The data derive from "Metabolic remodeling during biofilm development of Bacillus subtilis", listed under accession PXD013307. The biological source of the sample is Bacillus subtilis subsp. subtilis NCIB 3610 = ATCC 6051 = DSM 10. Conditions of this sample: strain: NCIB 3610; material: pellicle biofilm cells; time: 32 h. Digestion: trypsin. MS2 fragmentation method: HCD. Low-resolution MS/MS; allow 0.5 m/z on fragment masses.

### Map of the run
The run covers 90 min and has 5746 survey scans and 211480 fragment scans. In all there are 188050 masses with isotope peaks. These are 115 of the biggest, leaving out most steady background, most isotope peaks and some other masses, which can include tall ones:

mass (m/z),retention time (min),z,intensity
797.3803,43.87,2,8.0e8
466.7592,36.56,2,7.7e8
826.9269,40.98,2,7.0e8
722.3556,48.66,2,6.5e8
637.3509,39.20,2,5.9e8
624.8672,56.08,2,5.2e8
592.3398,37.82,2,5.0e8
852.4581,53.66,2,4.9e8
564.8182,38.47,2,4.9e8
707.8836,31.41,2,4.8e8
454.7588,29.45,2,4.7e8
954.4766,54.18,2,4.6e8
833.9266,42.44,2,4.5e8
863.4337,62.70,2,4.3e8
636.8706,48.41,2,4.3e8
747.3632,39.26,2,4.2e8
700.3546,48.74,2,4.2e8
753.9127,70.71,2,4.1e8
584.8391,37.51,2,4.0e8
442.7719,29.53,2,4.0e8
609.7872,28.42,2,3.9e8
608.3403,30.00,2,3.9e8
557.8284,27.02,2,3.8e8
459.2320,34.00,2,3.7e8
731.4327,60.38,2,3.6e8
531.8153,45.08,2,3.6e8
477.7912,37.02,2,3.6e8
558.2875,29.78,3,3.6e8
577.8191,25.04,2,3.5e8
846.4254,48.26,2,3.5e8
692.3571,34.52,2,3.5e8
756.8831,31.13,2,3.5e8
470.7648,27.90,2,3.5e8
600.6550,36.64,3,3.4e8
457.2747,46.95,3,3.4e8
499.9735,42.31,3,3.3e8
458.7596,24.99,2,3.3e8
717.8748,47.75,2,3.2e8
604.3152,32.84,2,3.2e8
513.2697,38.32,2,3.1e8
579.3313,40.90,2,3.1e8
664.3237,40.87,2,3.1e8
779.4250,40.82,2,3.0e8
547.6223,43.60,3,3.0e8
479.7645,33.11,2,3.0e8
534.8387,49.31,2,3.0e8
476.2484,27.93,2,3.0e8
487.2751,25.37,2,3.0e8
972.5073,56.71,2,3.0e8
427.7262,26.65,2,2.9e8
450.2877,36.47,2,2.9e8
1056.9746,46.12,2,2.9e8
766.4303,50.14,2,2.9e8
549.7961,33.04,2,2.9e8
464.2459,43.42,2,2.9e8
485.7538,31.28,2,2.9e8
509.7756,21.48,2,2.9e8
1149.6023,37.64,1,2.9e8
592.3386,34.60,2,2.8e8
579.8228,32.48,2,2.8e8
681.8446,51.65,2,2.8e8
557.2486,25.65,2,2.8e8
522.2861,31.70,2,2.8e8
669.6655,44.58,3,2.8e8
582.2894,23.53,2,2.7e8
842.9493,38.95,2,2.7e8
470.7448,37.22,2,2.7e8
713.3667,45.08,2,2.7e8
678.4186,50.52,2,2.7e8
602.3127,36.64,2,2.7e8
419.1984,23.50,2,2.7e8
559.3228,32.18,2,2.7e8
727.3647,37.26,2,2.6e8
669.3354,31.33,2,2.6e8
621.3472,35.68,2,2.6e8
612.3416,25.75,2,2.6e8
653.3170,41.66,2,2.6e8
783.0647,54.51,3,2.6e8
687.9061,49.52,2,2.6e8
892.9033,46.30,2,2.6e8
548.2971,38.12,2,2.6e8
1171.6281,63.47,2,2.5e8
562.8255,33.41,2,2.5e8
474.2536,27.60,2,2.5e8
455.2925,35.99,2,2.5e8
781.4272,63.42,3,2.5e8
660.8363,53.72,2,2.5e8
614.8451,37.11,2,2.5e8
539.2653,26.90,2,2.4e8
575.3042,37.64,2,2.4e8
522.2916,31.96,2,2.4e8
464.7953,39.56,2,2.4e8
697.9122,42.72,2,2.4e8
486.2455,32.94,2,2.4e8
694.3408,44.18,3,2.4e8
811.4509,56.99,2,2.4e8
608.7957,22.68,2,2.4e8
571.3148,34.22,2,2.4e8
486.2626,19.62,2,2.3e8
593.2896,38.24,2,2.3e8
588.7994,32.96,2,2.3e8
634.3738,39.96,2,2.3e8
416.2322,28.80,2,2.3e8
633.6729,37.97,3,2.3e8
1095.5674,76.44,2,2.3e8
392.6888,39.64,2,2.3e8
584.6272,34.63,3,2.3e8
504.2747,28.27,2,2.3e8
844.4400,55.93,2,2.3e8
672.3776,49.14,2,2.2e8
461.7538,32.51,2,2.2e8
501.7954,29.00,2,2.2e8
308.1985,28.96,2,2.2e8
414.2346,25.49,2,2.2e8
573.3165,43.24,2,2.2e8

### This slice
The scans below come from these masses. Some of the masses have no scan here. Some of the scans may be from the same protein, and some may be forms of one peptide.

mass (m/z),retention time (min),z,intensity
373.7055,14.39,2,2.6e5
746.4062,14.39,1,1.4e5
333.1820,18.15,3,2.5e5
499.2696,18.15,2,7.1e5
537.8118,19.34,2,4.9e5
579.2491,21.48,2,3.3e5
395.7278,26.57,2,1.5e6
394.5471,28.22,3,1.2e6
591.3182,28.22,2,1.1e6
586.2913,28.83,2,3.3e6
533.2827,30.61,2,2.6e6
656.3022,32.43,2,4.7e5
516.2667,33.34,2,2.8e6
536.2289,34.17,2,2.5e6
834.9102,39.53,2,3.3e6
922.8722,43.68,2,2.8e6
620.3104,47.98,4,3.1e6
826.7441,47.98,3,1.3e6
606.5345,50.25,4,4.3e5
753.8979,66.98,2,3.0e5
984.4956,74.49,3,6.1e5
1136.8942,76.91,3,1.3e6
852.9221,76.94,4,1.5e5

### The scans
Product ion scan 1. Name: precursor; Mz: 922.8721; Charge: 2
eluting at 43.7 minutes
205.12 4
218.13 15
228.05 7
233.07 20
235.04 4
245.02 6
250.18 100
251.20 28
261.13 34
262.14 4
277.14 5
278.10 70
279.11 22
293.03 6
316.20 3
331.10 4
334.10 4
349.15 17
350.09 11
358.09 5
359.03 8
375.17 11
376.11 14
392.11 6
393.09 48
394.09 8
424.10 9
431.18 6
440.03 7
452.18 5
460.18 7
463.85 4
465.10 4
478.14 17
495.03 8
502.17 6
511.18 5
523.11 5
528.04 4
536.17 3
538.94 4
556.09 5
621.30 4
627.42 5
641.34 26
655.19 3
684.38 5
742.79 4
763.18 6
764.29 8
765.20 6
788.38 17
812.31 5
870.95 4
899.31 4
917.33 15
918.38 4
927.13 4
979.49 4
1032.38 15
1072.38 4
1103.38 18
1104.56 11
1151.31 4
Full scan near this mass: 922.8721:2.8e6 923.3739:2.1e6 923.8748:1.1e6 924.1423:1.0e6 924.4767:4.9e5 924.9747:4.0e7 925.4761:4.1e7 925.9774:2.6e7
Candidate: NYDYADADEFYEMAK (almost certain)
Protein: Toxin YeeF (yeeF, O31506)
Fragment matches:
a2	250.18
b2	278.10
b3	393.09
b2-NH3	261.13
y5	641.34
y9	1103.38
y3	349.15
y4	478.14
y6	788.38
y8	1032.38
y7	917.33
y2	218.13
b3-NH3	376.11
y9 isotope	1104.56
b3-H2O	375.17
b3 isotope	394.09
y4-H2O	460.18
b4	556.09
y7-H2O	899.31
y3-H2O	331.10
y7 isotope	918.38

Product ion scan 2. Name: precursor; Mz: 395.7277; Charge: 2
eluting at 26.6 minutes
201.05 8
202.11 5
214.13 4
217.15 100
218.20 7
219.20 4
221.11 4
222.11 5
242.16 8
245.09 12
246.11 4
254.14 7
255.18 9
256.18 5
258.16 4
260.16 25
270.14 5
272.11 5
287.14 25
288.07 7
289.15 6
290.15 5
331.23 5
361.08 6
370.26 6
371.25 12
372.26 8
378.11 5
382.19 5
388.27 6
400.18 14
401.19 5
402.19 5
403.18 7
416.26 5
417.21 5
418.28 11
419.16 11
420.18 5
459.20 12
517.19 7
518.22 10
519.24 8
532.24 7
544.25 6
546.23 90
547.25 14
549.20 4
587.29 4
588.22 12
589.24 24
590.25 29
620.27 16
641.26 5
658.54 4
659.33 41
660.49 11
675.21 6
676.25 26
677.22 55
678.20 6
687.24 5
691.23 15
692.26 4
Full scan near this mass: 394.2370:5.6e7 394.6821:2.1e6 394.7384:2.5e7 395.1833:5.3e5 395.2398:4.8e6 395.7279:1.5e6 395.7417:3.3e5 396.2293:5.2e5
Candidate: MLSAQLK (highly likely)
Protein: Uncharacterized HTH-type transcriptional regulator YdzF (ydzF, O31494)
Fragment matches:
a2	217.15
y5	546.23
y6	659.33
y2	260.16
y5 isotope	547.25
b2	245.09
y3-NH3	371.25
y4	459.20
y6 isotope	660.49
y2-H2O	242.16
b4	403.18
y3	388.27

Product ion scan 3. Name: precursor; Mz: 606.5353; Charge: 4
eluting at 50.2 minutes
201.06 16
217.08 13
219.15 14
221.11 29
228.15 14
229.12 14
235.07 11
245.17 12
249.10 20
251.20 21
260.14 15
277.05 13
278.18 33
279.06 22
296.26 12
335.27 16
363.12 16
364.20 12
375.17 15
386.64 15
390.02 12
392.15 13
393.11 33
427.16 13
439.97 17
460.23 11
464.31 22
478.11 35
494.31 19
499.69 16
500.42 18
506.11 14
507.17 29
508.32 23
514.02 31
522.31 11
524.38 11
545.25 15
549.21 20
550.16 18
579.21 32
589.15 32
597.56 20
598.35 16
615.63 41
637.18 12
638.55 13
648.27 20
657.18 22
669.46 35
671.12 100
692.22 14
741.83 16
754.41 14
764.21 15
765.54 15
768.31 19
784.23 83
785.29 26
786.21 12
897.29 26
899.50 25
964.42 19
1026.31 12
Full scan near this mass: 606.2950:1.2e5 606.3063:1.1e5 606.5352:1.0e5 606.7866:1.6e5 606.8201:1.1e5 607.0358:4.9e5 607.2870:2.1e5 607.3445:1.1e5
Candidate: AFYHDHVGVADQWIDYIDMK (almost certain)
Protein: Toxin YeeF (yeeF, O31506)
Fragment matches:
b12++	671.12
y6	784.23
y5	669.46
y3	393.11
y2	278.18
b9++	514.02
y6 isotope	785.29
y7	897.29
b8++	464.31
b10++	549.21
y5++	335.27
b2-H2O	201.06
b4++ or y2-H2O	260.14
y4	506.11
b2	219.15
b9	1026.31

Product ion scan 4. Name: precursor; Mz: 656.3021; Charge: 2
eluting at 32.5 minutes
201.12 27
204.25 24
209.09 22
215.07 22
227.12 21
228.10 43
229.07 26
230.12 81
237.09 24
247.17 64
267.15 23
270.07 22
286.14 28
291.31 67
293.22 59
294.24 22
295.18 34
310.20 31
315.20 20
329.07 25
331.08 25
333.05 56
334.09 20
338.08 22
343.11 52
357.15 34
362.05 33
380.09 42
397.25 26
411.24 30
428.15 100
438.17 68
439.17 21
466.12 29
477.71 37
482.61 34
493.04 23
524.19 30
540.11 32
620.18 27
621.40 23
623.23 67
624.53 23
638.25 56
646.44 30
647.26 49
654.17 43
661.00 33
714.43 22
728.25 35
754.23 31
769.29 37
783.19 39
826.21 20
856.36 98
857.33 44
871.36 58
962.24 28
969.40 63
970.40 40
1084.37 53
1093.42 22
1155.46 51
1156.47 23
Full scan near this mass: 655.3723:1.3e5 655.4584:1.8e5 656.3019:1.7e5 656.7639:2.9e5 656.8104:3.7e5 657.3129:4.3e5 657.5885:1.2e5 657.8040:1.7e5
Candidate: GVADLSDSEFSGK (highly likely)
Protein: Toxin YeeF (yeeF, O31506)
Fragment matches:
y8	856.36
y4	438.17
y9	969.40
y10	1084.37
b4	343.11
y11	1155.46
parent-H2O++	647.26
y8 isotope	857.33
y6	654.17
b3	228.10
y9 isotope	970.40
y7	769.29
y2	204.25
y11 isotope	1156.47
y4 isotope	439.17
a4	315.20

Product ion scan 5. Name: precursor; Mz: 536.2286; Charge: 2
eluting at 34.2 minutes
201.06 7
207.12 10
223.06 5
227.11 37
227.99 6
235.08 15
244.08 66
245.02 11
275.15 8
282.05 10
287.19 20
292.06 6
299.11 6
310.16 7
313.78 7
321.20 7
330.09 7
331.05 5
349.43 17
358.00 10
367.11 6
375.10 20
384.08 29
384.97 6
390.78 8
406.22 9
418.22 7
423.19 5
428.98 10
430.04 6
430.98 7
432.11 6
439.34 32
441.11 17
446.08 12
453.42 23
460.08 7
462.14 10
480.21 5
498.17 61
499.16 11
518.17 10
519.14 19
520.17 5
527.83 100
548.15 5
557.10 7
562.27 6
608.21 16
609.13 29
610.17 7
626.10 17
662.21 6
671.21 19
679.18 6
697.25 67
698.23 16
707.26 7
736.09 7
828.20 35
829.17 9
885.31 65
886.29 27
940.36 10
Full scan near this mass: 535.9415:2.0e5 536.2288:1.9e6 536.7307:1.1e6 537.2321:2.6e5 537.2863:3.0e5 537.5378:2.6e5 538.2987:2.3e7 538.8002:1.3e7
Candidate: WGMAQGGPHM (almost certain)
Protein: Uncharacterized HTH-type transcriptional regulator YdzF (ydzF, O31494)
Fragment matches:
y7	697.25
b2	244.08
y9	885.31
y5	498.17
y8	828.20
y3	384.08
y9 isotope	886.29
y2	287.19
b3	375.10
b7-NH3	671.21
y4	441.11
y6	626.10
y6-H2O	608.21
y7 isotope	698.23
b4	446.08
y5 isotope	499.16
y8 isotope	829.17
a4	418.22
b5-NH3	557.10
y6++	313.78
y3 isotope	384.97
y3-NH3	367.11
y4-H2O	423.19

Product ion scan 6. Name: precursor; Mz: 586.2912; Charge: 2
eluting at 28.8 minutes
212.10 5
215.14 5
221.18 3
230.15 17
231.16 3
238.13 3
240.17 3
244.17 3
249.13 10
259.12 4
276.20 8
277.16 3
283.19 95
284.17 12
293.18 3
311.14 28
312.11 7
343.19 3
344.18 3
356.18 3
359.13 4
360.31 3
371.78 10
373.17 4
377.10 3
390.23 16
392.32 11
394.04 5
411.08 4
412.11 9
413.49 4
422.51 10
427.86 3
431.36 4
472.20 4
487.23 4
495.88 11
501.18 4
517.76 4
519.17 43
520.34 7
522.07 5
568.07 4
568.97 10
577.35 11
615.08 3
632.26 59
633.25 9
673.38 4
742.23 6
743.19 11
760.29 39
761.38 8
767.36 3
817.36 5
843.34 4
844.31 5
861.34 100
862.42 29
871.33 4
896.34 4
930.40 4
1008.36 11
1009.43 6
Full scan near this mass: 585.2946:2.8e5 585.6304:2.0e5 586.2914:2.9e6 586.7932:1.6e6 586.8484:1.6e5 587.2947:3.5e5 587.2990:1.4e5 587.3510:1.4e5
Candidate: YFTQIENTR (almost certain)
Protein: Toxin YeeF (yeeF, O31506)
Fragment matches:
y7	861.34
a2	283.19
y5	632.26
y4	519.17
y6	760.29
y7 isotope	862.42
b2	311.14
y3	390.23
parent-H2O++	577.35
y8-H2O++	495.88
y8	1008.36
y6-H2O++	371.78
y5 isotope	633.25
b3	412.11
y6 isotope	761.38
y2	276.20
y4 isotope	520.34
y6-H2O	742.23
y8 isotope	1009.43
b3-H2O	394.04
b4-H2O	522.07
y7-NH3	844.31
y3-NH3	373.17
y2-NH3	259.12
b7	896.34
y7-H2O	843.34
y4-H2O	501.18
b2-H2O	293.18

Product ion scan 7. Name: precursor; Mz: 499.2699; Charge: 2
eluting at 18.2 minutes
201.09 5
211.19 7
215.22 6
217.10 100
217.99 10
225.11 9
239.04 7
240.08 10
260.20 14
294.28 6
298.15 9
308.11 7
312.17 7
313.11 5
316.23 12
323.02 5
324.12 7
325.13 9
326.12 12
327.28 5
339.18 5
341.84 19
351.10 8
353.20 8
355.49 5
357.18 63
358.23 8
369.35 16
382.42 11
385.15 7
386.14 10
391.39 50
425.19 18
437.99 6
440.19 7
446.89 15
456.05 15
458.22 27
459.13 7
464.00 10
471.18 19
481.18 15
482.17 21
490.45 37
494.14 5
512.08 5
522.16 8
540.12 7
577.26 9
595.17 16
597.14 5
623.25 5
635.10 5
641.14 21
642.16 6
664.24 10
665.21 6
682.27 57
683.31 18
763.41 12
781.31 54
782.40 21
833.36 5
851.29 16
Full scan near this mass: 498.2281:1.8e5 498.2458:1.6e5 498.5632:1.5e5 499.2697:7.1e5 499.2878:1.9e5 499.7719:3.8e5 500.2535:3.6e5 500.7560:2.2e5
Candidate: SEVSHTPLK (almost certain)
Protein: Uncharacterized HTH-type transcriptional regulator YdzF (ydzF, O31494)
Fragment matches:
b2	217.10
y3	357.18
y6	682.27
y7	781.31
y7++	391.39
parent-H2O++	490.45
y4	458.22
y7 isotope	782.40
b6	641.14
y6++	341.84
y6 isotope	683.31
b8	851.29
y5	595.17
y2	260.20
y7-H2O	763.41
b3	316.23
y6-H2O	664.24
y5-H2O	577.26
b3-H2O or y5++	298.15
b5-H2O	522.16
y3 isotope	358.23
b4-H2O	385.15
y4 isotope	459.13
y4-H2O	440.19
b5	540.12
b6 isotope	642.16
b6-H2O	623.25
y3-H2O	339.18
b8-H2O	833.36

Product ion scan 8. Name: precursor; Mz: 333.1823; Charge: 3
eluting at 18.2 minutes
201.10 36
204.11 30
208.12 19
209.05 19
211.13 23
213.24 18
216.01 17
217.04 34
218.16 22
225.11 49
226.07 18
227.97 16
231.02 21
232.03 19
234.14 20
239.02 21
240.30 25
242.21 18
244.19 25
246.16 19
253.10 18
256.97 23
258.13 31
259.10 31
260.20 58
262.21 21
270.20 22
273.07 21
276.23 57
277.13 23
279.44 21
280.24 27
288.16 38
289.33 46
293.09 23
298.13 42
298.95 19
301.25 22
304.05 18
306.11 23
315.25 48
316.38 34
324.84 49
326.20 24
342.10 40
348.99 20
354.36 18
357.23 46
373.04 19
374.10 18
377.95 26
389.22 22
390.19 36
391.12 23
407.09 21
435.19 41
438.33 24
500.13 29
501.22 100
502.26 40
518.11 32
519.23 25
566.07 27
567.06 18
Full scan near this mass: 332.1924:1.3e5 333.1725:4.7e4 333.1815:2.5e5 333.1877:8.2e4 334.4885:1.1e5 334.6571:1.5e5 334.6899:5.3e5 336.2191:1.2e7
Same neutral mass as scan 7, at another charge and at about the same time. Recurring here: scan 7's b2, y2, y3 and y6++.
Candidate: SEVSHTPLK (highly likely)
Protein: Uncharacterized HTH-type transcriptional regulator YdzF (ydzF, O31494)
Fragment matches:
y2	260.20
y3	357.23
y6++	342.10
a3	288.16
b2	217.04

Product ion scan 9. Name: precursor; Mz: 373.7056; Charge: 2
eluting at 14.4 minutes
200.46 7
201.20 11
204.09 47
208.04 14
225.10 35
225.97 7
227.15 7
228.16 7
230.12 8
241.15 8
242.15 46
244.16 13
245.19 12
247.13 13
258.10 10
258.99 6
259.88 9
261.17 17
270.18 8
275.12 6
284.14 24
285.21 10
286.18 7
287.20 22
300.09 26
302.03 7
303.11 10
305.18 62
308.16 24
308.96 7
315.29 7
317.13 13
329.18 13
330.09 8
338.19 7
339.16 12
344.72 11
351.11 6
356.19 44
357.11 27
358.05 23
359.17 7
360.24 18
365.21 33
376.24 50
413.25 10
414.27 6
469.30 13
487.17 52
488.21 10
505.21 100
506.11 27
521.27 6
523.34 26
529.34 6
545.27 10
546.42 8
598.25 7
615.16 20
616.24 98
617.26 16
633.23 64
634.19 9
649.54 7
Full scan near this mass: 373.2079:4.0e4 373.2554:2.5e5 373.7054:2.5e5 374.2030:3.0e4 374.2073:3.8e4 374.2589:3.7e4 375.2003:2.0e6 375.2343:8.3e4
Candidate: LQEATGK (highly likely)
Protein: Toxin YeeF (yeeF, O31506)
Fragment matches:
y5	505.21
y6	633.23
y3	305.18
y4	376.24
y2	204.09
b2	242.15
b2-NH3	225.10
y5 isotope	506.11
y6++	317.13
y6 isotope	634.19

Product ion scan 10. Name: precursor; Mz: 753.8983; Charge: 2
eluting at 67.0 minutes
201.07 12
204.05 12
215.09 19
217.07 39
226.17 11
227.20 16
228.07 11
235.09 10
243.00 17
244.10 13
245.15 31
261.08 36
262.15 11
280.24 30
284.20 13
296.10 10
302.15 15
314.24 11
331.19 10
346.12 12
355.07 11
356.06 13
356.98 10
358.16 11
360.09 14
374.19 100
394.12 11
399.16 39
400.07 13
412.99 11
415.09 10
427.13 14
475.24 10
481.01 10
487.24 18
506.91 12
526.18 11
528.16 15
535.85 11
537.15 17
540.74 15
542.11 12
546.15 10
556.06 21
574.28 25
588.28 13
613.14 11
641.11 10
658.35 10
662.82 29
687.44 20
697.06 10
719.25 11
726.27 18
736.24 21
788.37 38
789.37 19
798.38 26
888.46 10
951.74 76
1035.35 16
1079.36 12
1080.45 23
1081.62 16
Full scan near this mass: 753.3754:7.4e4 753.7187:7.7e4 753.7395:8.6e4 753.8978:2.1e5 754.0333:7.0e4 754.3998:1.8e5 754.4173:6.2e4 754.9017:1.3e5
Candidate: [-17.0265]-QAPFEYTLSLIGGK (almost certain)
Protein: Uncharacterized HTH-type transcriptional regulator YdzF (ydzF, O31494)
Fragment matches:
y4	374.19
y9	951.74
a4	399.16
y8	788.37
y3	261.08
b3	280.24
y12++	662.82
y6	574.28
y10	1080.45
b5	556.06
y7	687.44
y8 isotope	789.37
y5	487.24
y3-H2O	243.00
y10 isotope	1081.62
a5	528.16
y10++	540.74
b4	427.13
y2	204.05
b6	719.25

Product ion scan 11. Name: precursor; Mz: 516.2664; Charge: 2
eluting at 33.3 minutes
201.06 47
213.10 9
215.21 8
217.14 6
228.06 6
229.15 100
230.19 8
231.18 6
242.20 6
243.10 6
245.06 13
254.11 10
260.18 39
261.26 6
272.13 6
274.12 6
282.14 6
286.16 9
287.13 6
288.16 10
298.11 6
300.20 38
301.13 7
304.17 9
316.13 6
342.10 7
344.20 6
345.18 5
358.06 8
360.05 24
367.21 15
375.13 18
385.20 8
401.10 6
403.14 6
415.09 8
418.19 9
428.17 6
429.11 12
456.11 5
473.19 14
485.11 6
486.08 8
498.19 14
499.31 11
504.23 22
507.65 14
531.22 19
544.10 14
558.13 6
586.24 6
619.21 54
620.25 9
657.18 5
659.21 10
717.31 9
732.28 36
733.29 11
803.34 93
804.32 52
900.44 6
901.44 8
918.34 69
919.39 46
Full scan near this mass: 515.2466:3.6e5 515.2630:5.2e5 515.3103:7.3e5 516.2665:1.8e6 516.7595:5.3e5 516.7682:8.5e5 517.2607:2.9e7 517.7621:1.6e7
Candidate: LDALDEDLK (almost certain)
Protein: Toxin YeeF (yeeF, O31506)
Fragment matches:
b2	229.15
y7	803.34
y8	918.34
y5	619.21
y7 isotope	804.32
a2	201.06
y8 isotope	919.39
y2	260.18
b3	300.20
y6	732.28
y4	504.23
y3	375.13
y6 isotope	733.29
y5 isotope	620.25
a4	385.20
y2-NH3	243.10
y8-H2O	900.44
y2-H2O	242.20
a3	272.13
b3-H2O	282.14
b6	657.18

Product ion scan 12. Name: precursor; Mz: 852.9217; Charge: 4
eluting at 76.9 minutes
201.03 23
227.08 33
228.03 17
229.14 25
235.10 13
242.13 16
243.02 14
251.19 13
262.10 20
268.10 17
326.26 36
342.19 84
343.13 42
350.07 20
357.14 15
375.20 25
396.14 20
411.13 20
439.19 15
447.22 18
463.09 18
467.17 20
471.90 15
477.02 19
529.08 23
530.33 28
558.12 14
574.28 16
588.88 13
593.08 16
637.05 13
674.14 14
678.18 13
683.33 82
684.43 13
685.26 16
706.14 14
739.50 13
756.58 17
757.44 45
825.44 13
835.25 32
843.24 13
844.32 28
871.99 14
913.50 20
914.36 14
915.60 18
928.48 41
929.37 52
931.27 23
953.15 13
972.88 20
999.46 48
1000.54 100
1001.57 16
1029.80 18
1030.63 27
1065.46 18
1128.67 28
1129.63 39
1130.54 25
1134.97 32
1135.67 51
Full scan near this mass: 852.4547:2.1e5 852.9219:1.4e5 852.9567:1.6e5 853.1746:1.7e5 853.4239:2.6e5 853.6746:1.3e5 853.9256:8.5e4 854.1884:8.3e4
Candidate: DILNDIDDILPLDLFSTETFKDELADANDK (highly likely)
Protein: Toxin YeeF (yeeF, O31506)
Fragment matches:
b3	342.19
y20+++	757.44
y20++	1134.97
b2	229.14
a2	201.03
y2	262.10
y17++	972.88
y4	447.22
b4-NH3	439.19

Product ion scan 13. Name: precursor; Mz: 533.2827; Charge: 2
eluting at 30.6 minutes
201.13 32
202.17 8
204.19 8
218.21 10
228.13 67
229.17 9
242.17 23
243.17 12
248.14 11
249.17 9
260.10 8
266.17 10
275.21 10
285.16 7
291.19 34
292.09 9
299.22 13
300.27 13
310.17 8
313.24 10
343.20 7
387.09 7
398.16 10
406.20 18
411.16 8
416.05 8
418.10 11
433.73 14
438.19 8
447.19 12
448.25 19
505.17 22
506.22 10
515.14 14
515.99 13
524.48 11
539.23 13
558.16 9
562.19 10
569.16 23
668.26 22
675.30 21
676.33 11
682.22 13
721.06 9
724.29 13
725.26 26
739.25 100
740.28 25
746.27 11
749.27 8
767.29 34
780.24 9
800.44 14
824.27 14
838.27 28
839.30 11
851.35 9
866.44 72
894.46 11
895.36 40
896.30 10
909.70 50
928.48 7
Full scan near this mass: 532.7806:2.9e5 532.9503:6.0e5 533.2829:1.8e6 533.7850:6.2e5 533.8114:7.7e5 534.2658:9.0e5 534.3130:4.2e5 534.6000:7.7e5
Candidate: GVAVGLYDSGK (almost certain)
Protein: Toxin YeeF (yeeF, O31506)
Fragment matches:
y7	739.25
b3	228.13
y9	909.70
y3	291.19
y8	838.27
y7 isotope	740.28
y5	569.16
y4	406.20
a4	299.22
y6	682.22
parent-H2O++	524.48
y8 isotope	839.30
y2	204.19
b4-NH3	310.17
y5++	285.16

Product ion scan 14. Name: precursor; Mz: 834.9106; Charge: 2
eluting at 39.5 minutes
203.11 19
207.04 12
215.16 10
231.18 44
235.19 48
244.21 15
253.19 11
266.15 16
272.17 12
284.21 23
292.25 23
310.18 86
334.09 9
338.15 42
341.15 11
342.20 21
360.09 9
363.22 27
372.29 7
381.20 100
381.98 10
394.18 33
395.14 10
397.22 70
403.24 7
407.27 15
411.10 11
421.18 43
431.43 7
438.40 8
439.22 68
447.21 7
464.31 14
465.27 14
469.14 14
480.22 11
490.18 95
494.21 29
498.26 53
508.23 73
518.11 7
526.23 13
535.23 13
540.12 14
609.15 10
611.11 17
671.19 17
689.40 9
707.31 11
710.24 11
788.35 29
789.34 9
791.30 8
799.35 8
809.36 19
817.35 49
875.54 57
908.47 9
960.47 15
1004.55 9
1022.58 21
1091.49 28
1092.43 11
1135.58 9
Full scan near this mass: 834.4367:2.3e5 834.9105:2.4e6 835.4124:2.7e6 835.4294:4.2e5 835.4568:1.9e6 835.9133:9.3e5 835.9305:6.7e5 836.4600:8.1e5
Candidate: TEYALSEPNEQFIK (highly likely)
Protein: Toxin YeeF (yeeF, O31506)
Fragment matches:
y7	875.54
b2	231.18
b3	394.18
y9	1091.49
a2	203.11
y3	407.27
y4	535.23
y9 isotope	1092.43
b3 isotope	395.14
y8	1004.55
y7++	438.40
y4-NH3	518.11
b4-H2O	447.21

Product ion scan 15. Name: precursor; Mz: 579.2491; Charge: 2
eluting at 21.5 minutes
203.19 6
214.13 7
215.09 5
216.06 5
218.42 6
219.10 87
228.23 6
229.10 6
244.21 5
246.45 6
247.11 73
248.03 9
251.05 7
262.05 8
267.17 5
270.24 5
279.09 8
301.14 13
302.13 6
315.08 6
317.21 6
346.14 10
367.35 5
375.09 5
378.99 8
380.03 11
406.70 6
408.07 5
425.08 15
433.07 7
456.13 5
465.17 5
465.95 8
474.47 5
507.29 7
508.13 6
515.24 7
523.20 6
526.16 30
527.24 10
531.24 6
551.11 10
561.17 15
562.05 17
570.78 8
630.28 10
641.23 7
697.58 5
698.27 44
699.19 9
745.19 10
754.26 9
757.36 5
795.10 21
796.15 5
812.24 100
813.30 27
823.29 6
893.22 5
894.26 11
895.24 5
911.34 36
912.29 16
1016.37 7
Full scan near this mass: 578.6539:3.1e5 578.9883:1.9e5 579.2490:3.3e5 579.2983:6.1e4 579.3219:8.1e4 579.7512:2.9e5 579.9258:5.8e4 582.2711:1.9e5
Candidate: DMVNGDTYSR (almost certain)
Protein: Toxin YeeF (yeeF, O31506)
Fragment matches:
y7	812.24
a2	219.10
b2	247.11
y6	698.27
y8	911.34
y4	526.16
y7 isotope	813.30
y8 isotope	912.29
y3	425.08
y8-NH3	894.26
b3	346.14
y4 isotope	527.24
y6 isotope	699.19
y2	262.05
y5	641.23
b2-H2O	229.10
y7++	406.70
y8-NH3 isotope	895.24
y8++	456.13
y3-NH3	408.07

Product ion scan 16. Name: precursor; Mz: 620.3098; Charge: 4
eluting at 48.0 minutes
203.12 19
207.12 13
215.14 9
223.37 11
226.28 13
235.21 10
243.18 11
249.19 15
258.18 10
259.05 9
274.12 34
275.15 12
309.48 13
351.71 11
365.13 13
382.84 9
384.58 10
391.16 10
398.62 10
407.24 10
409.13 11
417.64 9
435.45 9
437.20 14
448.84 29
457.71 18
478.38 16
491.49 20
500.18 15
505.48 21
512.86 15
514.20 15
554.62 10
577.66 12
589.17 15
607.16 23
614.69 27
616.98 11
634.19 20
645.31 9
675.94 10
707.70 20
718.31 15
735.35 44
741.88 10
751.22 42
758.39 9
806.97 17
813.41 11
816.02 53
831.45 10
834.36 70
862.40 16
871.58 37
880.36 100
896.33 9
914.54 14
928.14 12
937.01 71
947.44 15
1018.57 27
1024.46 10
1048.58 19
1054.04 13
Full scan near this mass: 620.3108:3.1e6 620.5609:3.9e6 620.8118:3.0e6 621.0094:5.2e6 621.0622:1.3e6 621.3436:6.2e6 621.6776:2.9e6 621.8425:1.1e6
Candidate: GLSDAYIEESFLEHELANANKK (almost certain)
Protein: Toxin YeeF (yeeF, O31506)
Fragment matches:
y15++	880.36
y13++	751.22
b6 or b11++	607.16
y12++	707.70
y11++	634.19
b6-H2O	589.17
y9	1024.46
b3	258.18
b8-H2O	831.45
y7	758.39
y6	645.31

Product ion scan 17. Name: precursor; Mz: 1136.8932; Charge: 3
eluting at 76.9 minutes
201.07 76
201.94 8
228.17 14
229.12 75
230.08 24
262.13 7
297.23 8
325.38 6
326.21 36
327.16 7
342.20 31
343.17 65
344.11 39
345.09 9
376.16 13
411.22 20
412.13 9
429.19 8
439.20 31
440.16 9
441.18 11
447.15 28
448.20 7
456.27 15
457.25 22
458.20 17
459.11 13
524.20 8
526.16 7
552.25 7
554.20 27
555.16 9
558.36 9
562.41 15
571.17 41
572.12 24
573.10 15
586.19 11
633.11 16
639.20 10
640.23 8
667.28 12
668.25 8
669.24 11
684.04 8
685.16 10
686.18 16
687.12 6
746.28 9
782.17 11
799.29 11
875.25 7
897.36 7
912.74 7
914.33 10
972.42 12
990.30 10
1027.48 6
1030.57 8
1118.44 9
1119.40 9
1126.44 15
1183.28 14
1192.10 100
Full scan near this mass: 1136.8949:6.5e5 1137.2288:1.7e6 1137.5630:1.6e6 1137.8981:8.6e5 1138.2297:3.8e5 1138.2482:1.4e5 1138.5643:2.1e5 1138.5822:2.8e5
Same neutral mass as scan 12, in a different charge state and at about the same time. The peaks in common include that scan's b2, b3, y2 and y4.
Candidate: DILNDIDDILPLDLFSTETFKDELADANDK (almost certain)
Protein: Toxin YeeF (yeeF, O31506)
Fragment matches:
a2	201.07
b2	229.12
b5	571.17
b3	342.20
b4-NH3	439.20
y4	447.15
b5-NH3	554.20
y6	633.11
b4	456.27
y3	376.16
y17++ or y9-H2O	972.42
b6-NH3	667.28
b7	799.29
b8	914.33
y9	990.30
y7	746.28
y10	1118.44
b5-NH3 isotope	555.16
b4-NH3 isotope	440.16
y12++	684.04
y4-H2O	429.19
b8-NH3	897.36
y2	262.13
y4 isotope	448.20
y8	875.25
b9	1027.48

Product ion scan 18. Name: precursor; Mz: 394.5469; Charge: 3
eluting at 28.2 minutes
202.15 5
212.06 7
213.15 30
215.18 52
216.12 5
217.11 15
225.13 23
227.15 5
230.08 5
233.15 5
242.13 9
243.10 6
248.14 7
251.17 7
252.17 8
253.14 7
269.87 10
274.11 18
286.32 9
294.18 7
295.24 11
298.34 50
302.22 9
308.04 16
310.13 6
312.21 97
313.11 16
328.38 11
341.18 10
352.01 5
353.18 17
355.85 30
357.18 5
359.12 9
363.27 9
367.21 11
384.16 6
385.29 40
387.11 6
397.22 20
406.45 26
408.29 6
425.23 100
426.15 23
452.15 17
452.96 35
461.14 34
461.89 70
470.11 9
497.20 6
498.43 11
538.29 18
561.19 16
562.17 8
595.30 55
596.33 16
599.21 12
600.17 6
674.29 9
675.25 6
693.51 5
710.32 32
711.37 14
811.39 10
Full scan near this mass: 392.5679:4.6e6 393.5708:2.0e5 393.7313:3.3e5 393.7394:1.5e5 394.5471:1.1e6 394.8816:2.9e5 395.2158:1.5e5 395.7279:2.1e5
Candidate: ELQTDGLIHR (almost certain)
Protein: Uncharacterized HTH-type transcriptional regulator YdzF (ydzF, O31494)
Fragment matches:
y3	425.23
y2	312.21
y5	595.30
a2	215.18
y5++	298.34
y6	710.32
y3++	213.15
y6++	355.85
y7++	406.45
b2-H2O	225.13
y3 isotope	426.15
y4	538.29
b3-H2O	353.18
y5 isotope	596.33
y6 isotope	711.37
y4++	269.87
y7	811.39
y8++	470.11
b2	243.10

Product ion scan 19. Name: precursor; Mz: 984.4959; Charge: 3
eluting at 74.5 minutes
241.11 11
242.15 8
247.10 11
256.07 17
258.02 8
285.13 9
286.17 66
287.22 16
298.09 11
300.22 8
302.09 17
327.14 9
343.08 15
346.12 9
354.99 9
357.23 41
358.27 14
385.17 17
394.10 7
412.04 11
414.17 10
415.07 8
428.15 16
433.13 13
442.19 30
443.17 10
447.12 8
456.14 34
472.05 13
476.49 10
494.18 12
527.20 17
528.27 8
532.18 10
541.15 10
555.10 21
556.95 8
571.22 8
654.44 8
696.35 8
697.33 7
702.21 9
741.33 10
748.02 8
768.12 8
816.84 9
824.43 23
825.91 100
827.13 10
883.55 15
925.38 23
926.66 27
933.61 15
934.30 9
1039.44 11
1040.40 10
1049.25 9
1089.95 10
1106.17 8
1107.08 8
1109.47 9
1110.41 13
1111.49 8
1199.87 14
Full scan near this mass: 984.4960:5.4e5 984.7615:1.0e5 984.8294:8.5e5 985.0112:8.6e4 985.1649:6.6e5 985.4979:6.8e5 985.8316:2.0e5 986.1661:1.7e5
Candidate: DAVVGLWDMVTDPGGTVEAITGAMAHPIK (almost certain)
Protein: Toxin YeeF (yeeF, O31506)
Fragment matches:
y17++	825.91
b3	286.17
y3	357.23
b5	442.19
y8	824.43
y9	925.38
b4	385.17
y19++	933.61
y3 isotope	358.27
y4	494.18
b5 isotope	443.17
a5	414.17
b7	741.33
y11	1109.47
a3	258.02
y22++	1106.17
y6	696.35

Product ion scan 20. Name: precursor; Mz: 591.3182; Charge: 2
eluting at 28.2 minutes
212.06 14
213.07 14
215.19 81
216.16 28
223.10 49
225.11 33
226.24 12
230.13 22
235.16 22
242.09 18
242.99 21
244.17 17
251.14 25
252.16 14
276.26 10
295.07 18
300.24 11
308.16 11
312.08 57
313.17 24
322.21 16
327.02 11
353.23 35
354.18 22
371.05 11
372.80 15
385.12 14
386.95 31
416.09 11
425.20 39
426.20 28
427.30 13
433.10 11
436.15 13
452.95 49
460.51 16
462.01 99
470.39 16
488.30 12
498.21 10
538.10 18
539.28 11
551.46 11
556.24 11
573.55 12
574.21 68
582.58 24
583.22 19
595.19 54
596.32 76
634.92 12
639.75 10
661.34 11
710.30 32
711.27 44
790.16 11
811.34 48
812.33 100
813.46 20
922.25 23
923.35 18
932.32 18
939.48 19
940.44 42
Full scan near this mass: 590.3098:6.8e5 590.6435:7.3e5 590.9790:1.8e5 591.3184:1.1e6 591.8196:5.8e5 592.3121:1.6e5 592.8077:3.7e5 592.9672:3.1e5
The same neutral mass as scan 18, at another charge and at about the same time. Shared peaks include scan 18's b2, y2, y3, y5, y6, y7 and y8++.
Candidate: ELQTDGLIHR (almost certain)
Protein: Uncharacterized HTH-type transcriptional regulator YdzF (ydzF, O31494)
Fragment matches:
a2	215.19
y2	312.08
y5	595.19
y7	811.34
y3	425.20
b2-H2O	225.11
y6	710.30
b2	242.99
y8	939.48
y2-NH3	295.07
y8++	470.39
b3	371.05

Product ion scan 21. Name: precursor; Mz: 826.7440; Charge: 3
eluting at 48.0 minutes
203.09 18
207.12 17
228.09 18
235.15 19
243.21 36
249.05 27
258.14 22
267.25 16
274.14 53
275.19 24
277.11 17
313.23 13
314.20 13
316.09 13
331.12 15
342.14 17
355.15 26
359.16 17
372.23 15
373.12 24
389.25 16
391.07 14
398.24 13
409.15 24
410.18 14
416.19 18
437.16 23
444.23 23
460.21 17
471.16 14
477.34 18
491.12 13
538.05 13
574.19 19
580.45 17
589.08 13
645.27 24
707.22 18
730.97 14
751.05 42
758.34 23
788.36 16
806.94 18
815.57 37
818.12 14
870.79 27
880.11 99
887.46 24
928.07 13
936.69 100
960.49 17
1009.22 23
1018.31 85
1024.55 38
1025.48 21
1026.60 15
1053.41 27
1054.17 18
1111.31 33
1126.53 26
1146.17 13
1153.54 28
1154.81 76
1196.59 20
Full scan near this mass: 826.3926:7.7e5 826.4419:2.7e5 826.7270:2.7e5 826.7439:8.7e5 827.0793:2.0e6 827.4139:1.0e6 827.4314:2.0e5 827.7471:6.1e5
The same neutral mass as scan 16, in a different charge state and at about the same time. Shared peaks include scan 16's b3, y6, y7, y9, y12++, y13++ and y15++.
Candidate: GLSDAYIEESFLEHELANANKK (almost certain)
Protein: Toxin YeeF (yeeF, O31506)
Fragment matches:
y16++	936.69
y15++	880.11
y17++	1018.31
y20++	1154.81
y13++	751.05
y9	1024.55
y14++	815.57
y19++	1111.31
y10	1153.54
y18++	1053.41
b4-H2O	355.15
y2	275.19
y6	645.27
y8	887.46
b4	373.12
y7	758.34
b5 or y8++	444.23
b3	258.14
y9 isotope	1025.48
y5	574.19
y12++	707.22
y4	460.21
y3	389.25
y3-NH3	372.23

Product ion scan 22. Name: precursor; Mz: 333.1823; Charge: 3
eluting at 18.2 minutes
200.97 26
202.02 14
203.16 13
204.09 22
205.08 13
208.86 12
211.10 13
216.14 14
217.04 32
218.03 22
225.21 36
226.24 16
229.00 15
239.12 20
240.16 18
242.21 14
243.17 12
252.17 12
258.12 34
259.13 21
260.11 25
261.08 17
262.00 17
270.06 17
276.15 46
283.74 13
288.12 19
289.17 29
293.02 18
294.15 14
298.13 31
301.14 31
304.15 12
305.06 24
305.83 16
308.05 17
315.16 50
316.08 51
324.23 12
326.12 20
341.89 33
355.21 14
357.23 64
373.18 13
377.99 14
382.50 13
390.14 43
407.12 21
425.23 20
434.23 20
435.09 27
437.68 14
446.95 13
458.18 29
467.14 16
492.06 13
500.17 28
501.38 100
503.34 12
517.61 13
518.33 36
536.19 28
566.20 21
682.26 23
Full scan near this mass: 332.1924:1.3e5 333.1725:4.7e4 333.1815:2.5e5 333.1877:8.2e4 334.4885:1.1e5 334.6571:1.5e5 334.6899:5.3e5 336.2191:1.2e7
The same precursor as scan 8 and at about the same time. Recurring here: scan 8's b2, y2, y3 and y6++.
Candidate: SEVSHTPLK (almost certain)
Protein: Uncharacterized HTH-type transcriptional regulator YdzF (ydzF, O31494)
Fragment matches:
y3	357.23
b3	316.08
y6++	341.89
b2	217.04
y5++	298.13
y4	458.18
y2	260.11
y6	682.26
a3	288.12

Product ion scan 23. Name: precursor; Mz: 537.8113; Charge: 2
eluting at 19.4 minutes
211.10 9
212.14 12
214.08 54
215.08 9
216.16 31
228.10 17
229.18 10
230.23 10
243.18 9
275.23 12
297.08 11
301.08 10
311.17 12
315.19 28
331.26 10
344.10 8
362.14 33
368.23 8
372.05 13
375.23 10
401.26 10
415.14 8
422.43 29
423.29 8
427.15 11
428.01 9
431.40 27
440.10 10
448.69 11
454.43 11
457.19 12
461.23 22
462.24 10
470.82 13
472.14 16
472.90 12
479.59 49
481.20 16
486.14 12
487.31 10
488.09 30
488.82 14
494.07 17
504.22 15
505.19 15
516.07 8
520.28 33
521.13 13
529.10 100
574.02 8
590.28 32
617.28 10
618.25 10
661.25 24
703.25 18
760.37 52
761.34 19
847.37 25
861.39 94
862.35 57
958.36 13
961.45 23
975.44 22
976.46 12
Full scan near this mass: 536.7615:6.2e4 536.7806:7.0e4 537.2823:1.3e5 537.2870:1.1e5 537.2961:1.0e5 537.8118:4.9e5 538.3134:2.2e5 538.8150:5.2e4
Candidate: VNTGIEVSKK (almost certain)
Protein: Toxin YeeF (yeeF, O31506)
Fragment matches:
parent-H2O++	529.10
y8	861.39
y8 isotope	862.35
b2	214.08
y7	760.37
y3	362.14
y5	590.28
y9++	488.09
b3	315.19
y8++	431.40
y9	975.44
y4	461.23
y7 isotope	761.34
y6	703.25
b4	372.05
y2	275.23
y9 isotope	976.46
b3-H2O	297.08
a4	344.10

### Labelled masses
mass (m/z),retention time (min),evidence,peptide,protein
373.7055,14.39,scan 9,LQEATGK,yeeF
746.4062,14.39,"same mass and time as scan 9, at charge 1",LQEATGK,yeeF
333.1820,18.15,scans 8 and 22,SEVSHTPLK,ydzF
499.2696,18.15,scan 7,SEVSHTPLK,ydzF
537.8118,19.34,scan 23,VNTGIEVSKK,yeeF
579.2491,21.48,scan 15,DMVNGDTYSR,yeeF
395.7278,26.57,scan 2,MLSAQLK,ydzF
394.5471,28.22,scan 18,ELQTDGLIHR,ydzF
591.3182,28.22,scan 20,ELQTDGLIHR,ydzF
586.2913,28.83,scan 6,YFTQIENTR,yeeF
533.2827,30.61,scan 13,GVAVGLYDSGK,yeeF
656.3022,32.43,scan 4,GVADLSDSEFSGK,yeeF
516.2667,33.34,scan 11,LDALDEDLK,yeeF
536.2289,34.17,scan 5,WGMAQGGPHM,ydzF
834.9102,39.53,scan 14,TEYALSEPNEQFIK,yeeF
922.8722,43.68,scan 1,NYDYADADEFYEMAK,yeeF
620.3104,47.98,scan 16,GLSDAYIEESFLEHELANANKK,yeeF
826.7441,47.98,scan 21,GLSDAYIEESFLEHELANANKK,yeeF
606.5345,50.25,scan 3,AFYHDHVGVADQWIDYIDMK,yeeF
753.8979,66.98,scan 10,[-17.0265]-QAPFEYTLSLIGGK,ydzF
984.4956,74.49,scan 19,DAVVGLWDMVTDPGGTVEAITGAMAHPIK,yeeF
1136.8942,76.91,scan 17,DILNDIDDILPLDLFSTETFKDELADANDK,yeeF
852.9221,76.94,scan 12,DILNDIDDILPLDLFSTETFKDELADANDK,yeeF

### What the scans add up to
- Scans 1, 3, 4, 6, 9, 11, 12, 13, 14, 15, 16, 17, 19, 21 and 23: 13 peptides of Toxin YeeF (yeeF, O31506). These scans cover residues 36-48, 55-74, 89-110, 124-153, 161-183, 189-195, 250-264, 278-286, 294-333, 349-358 and 423-432 of its 669 residues.
- Scans 2, 5, 7, 8, 10, 18, 20 and 22: 5 peptides of Uncharacterized HTH-type transcriptional regulator YdzF (ydzF, O31494). These scans cover residues 9-22, 53-78 and 100-109 of its 109 residues.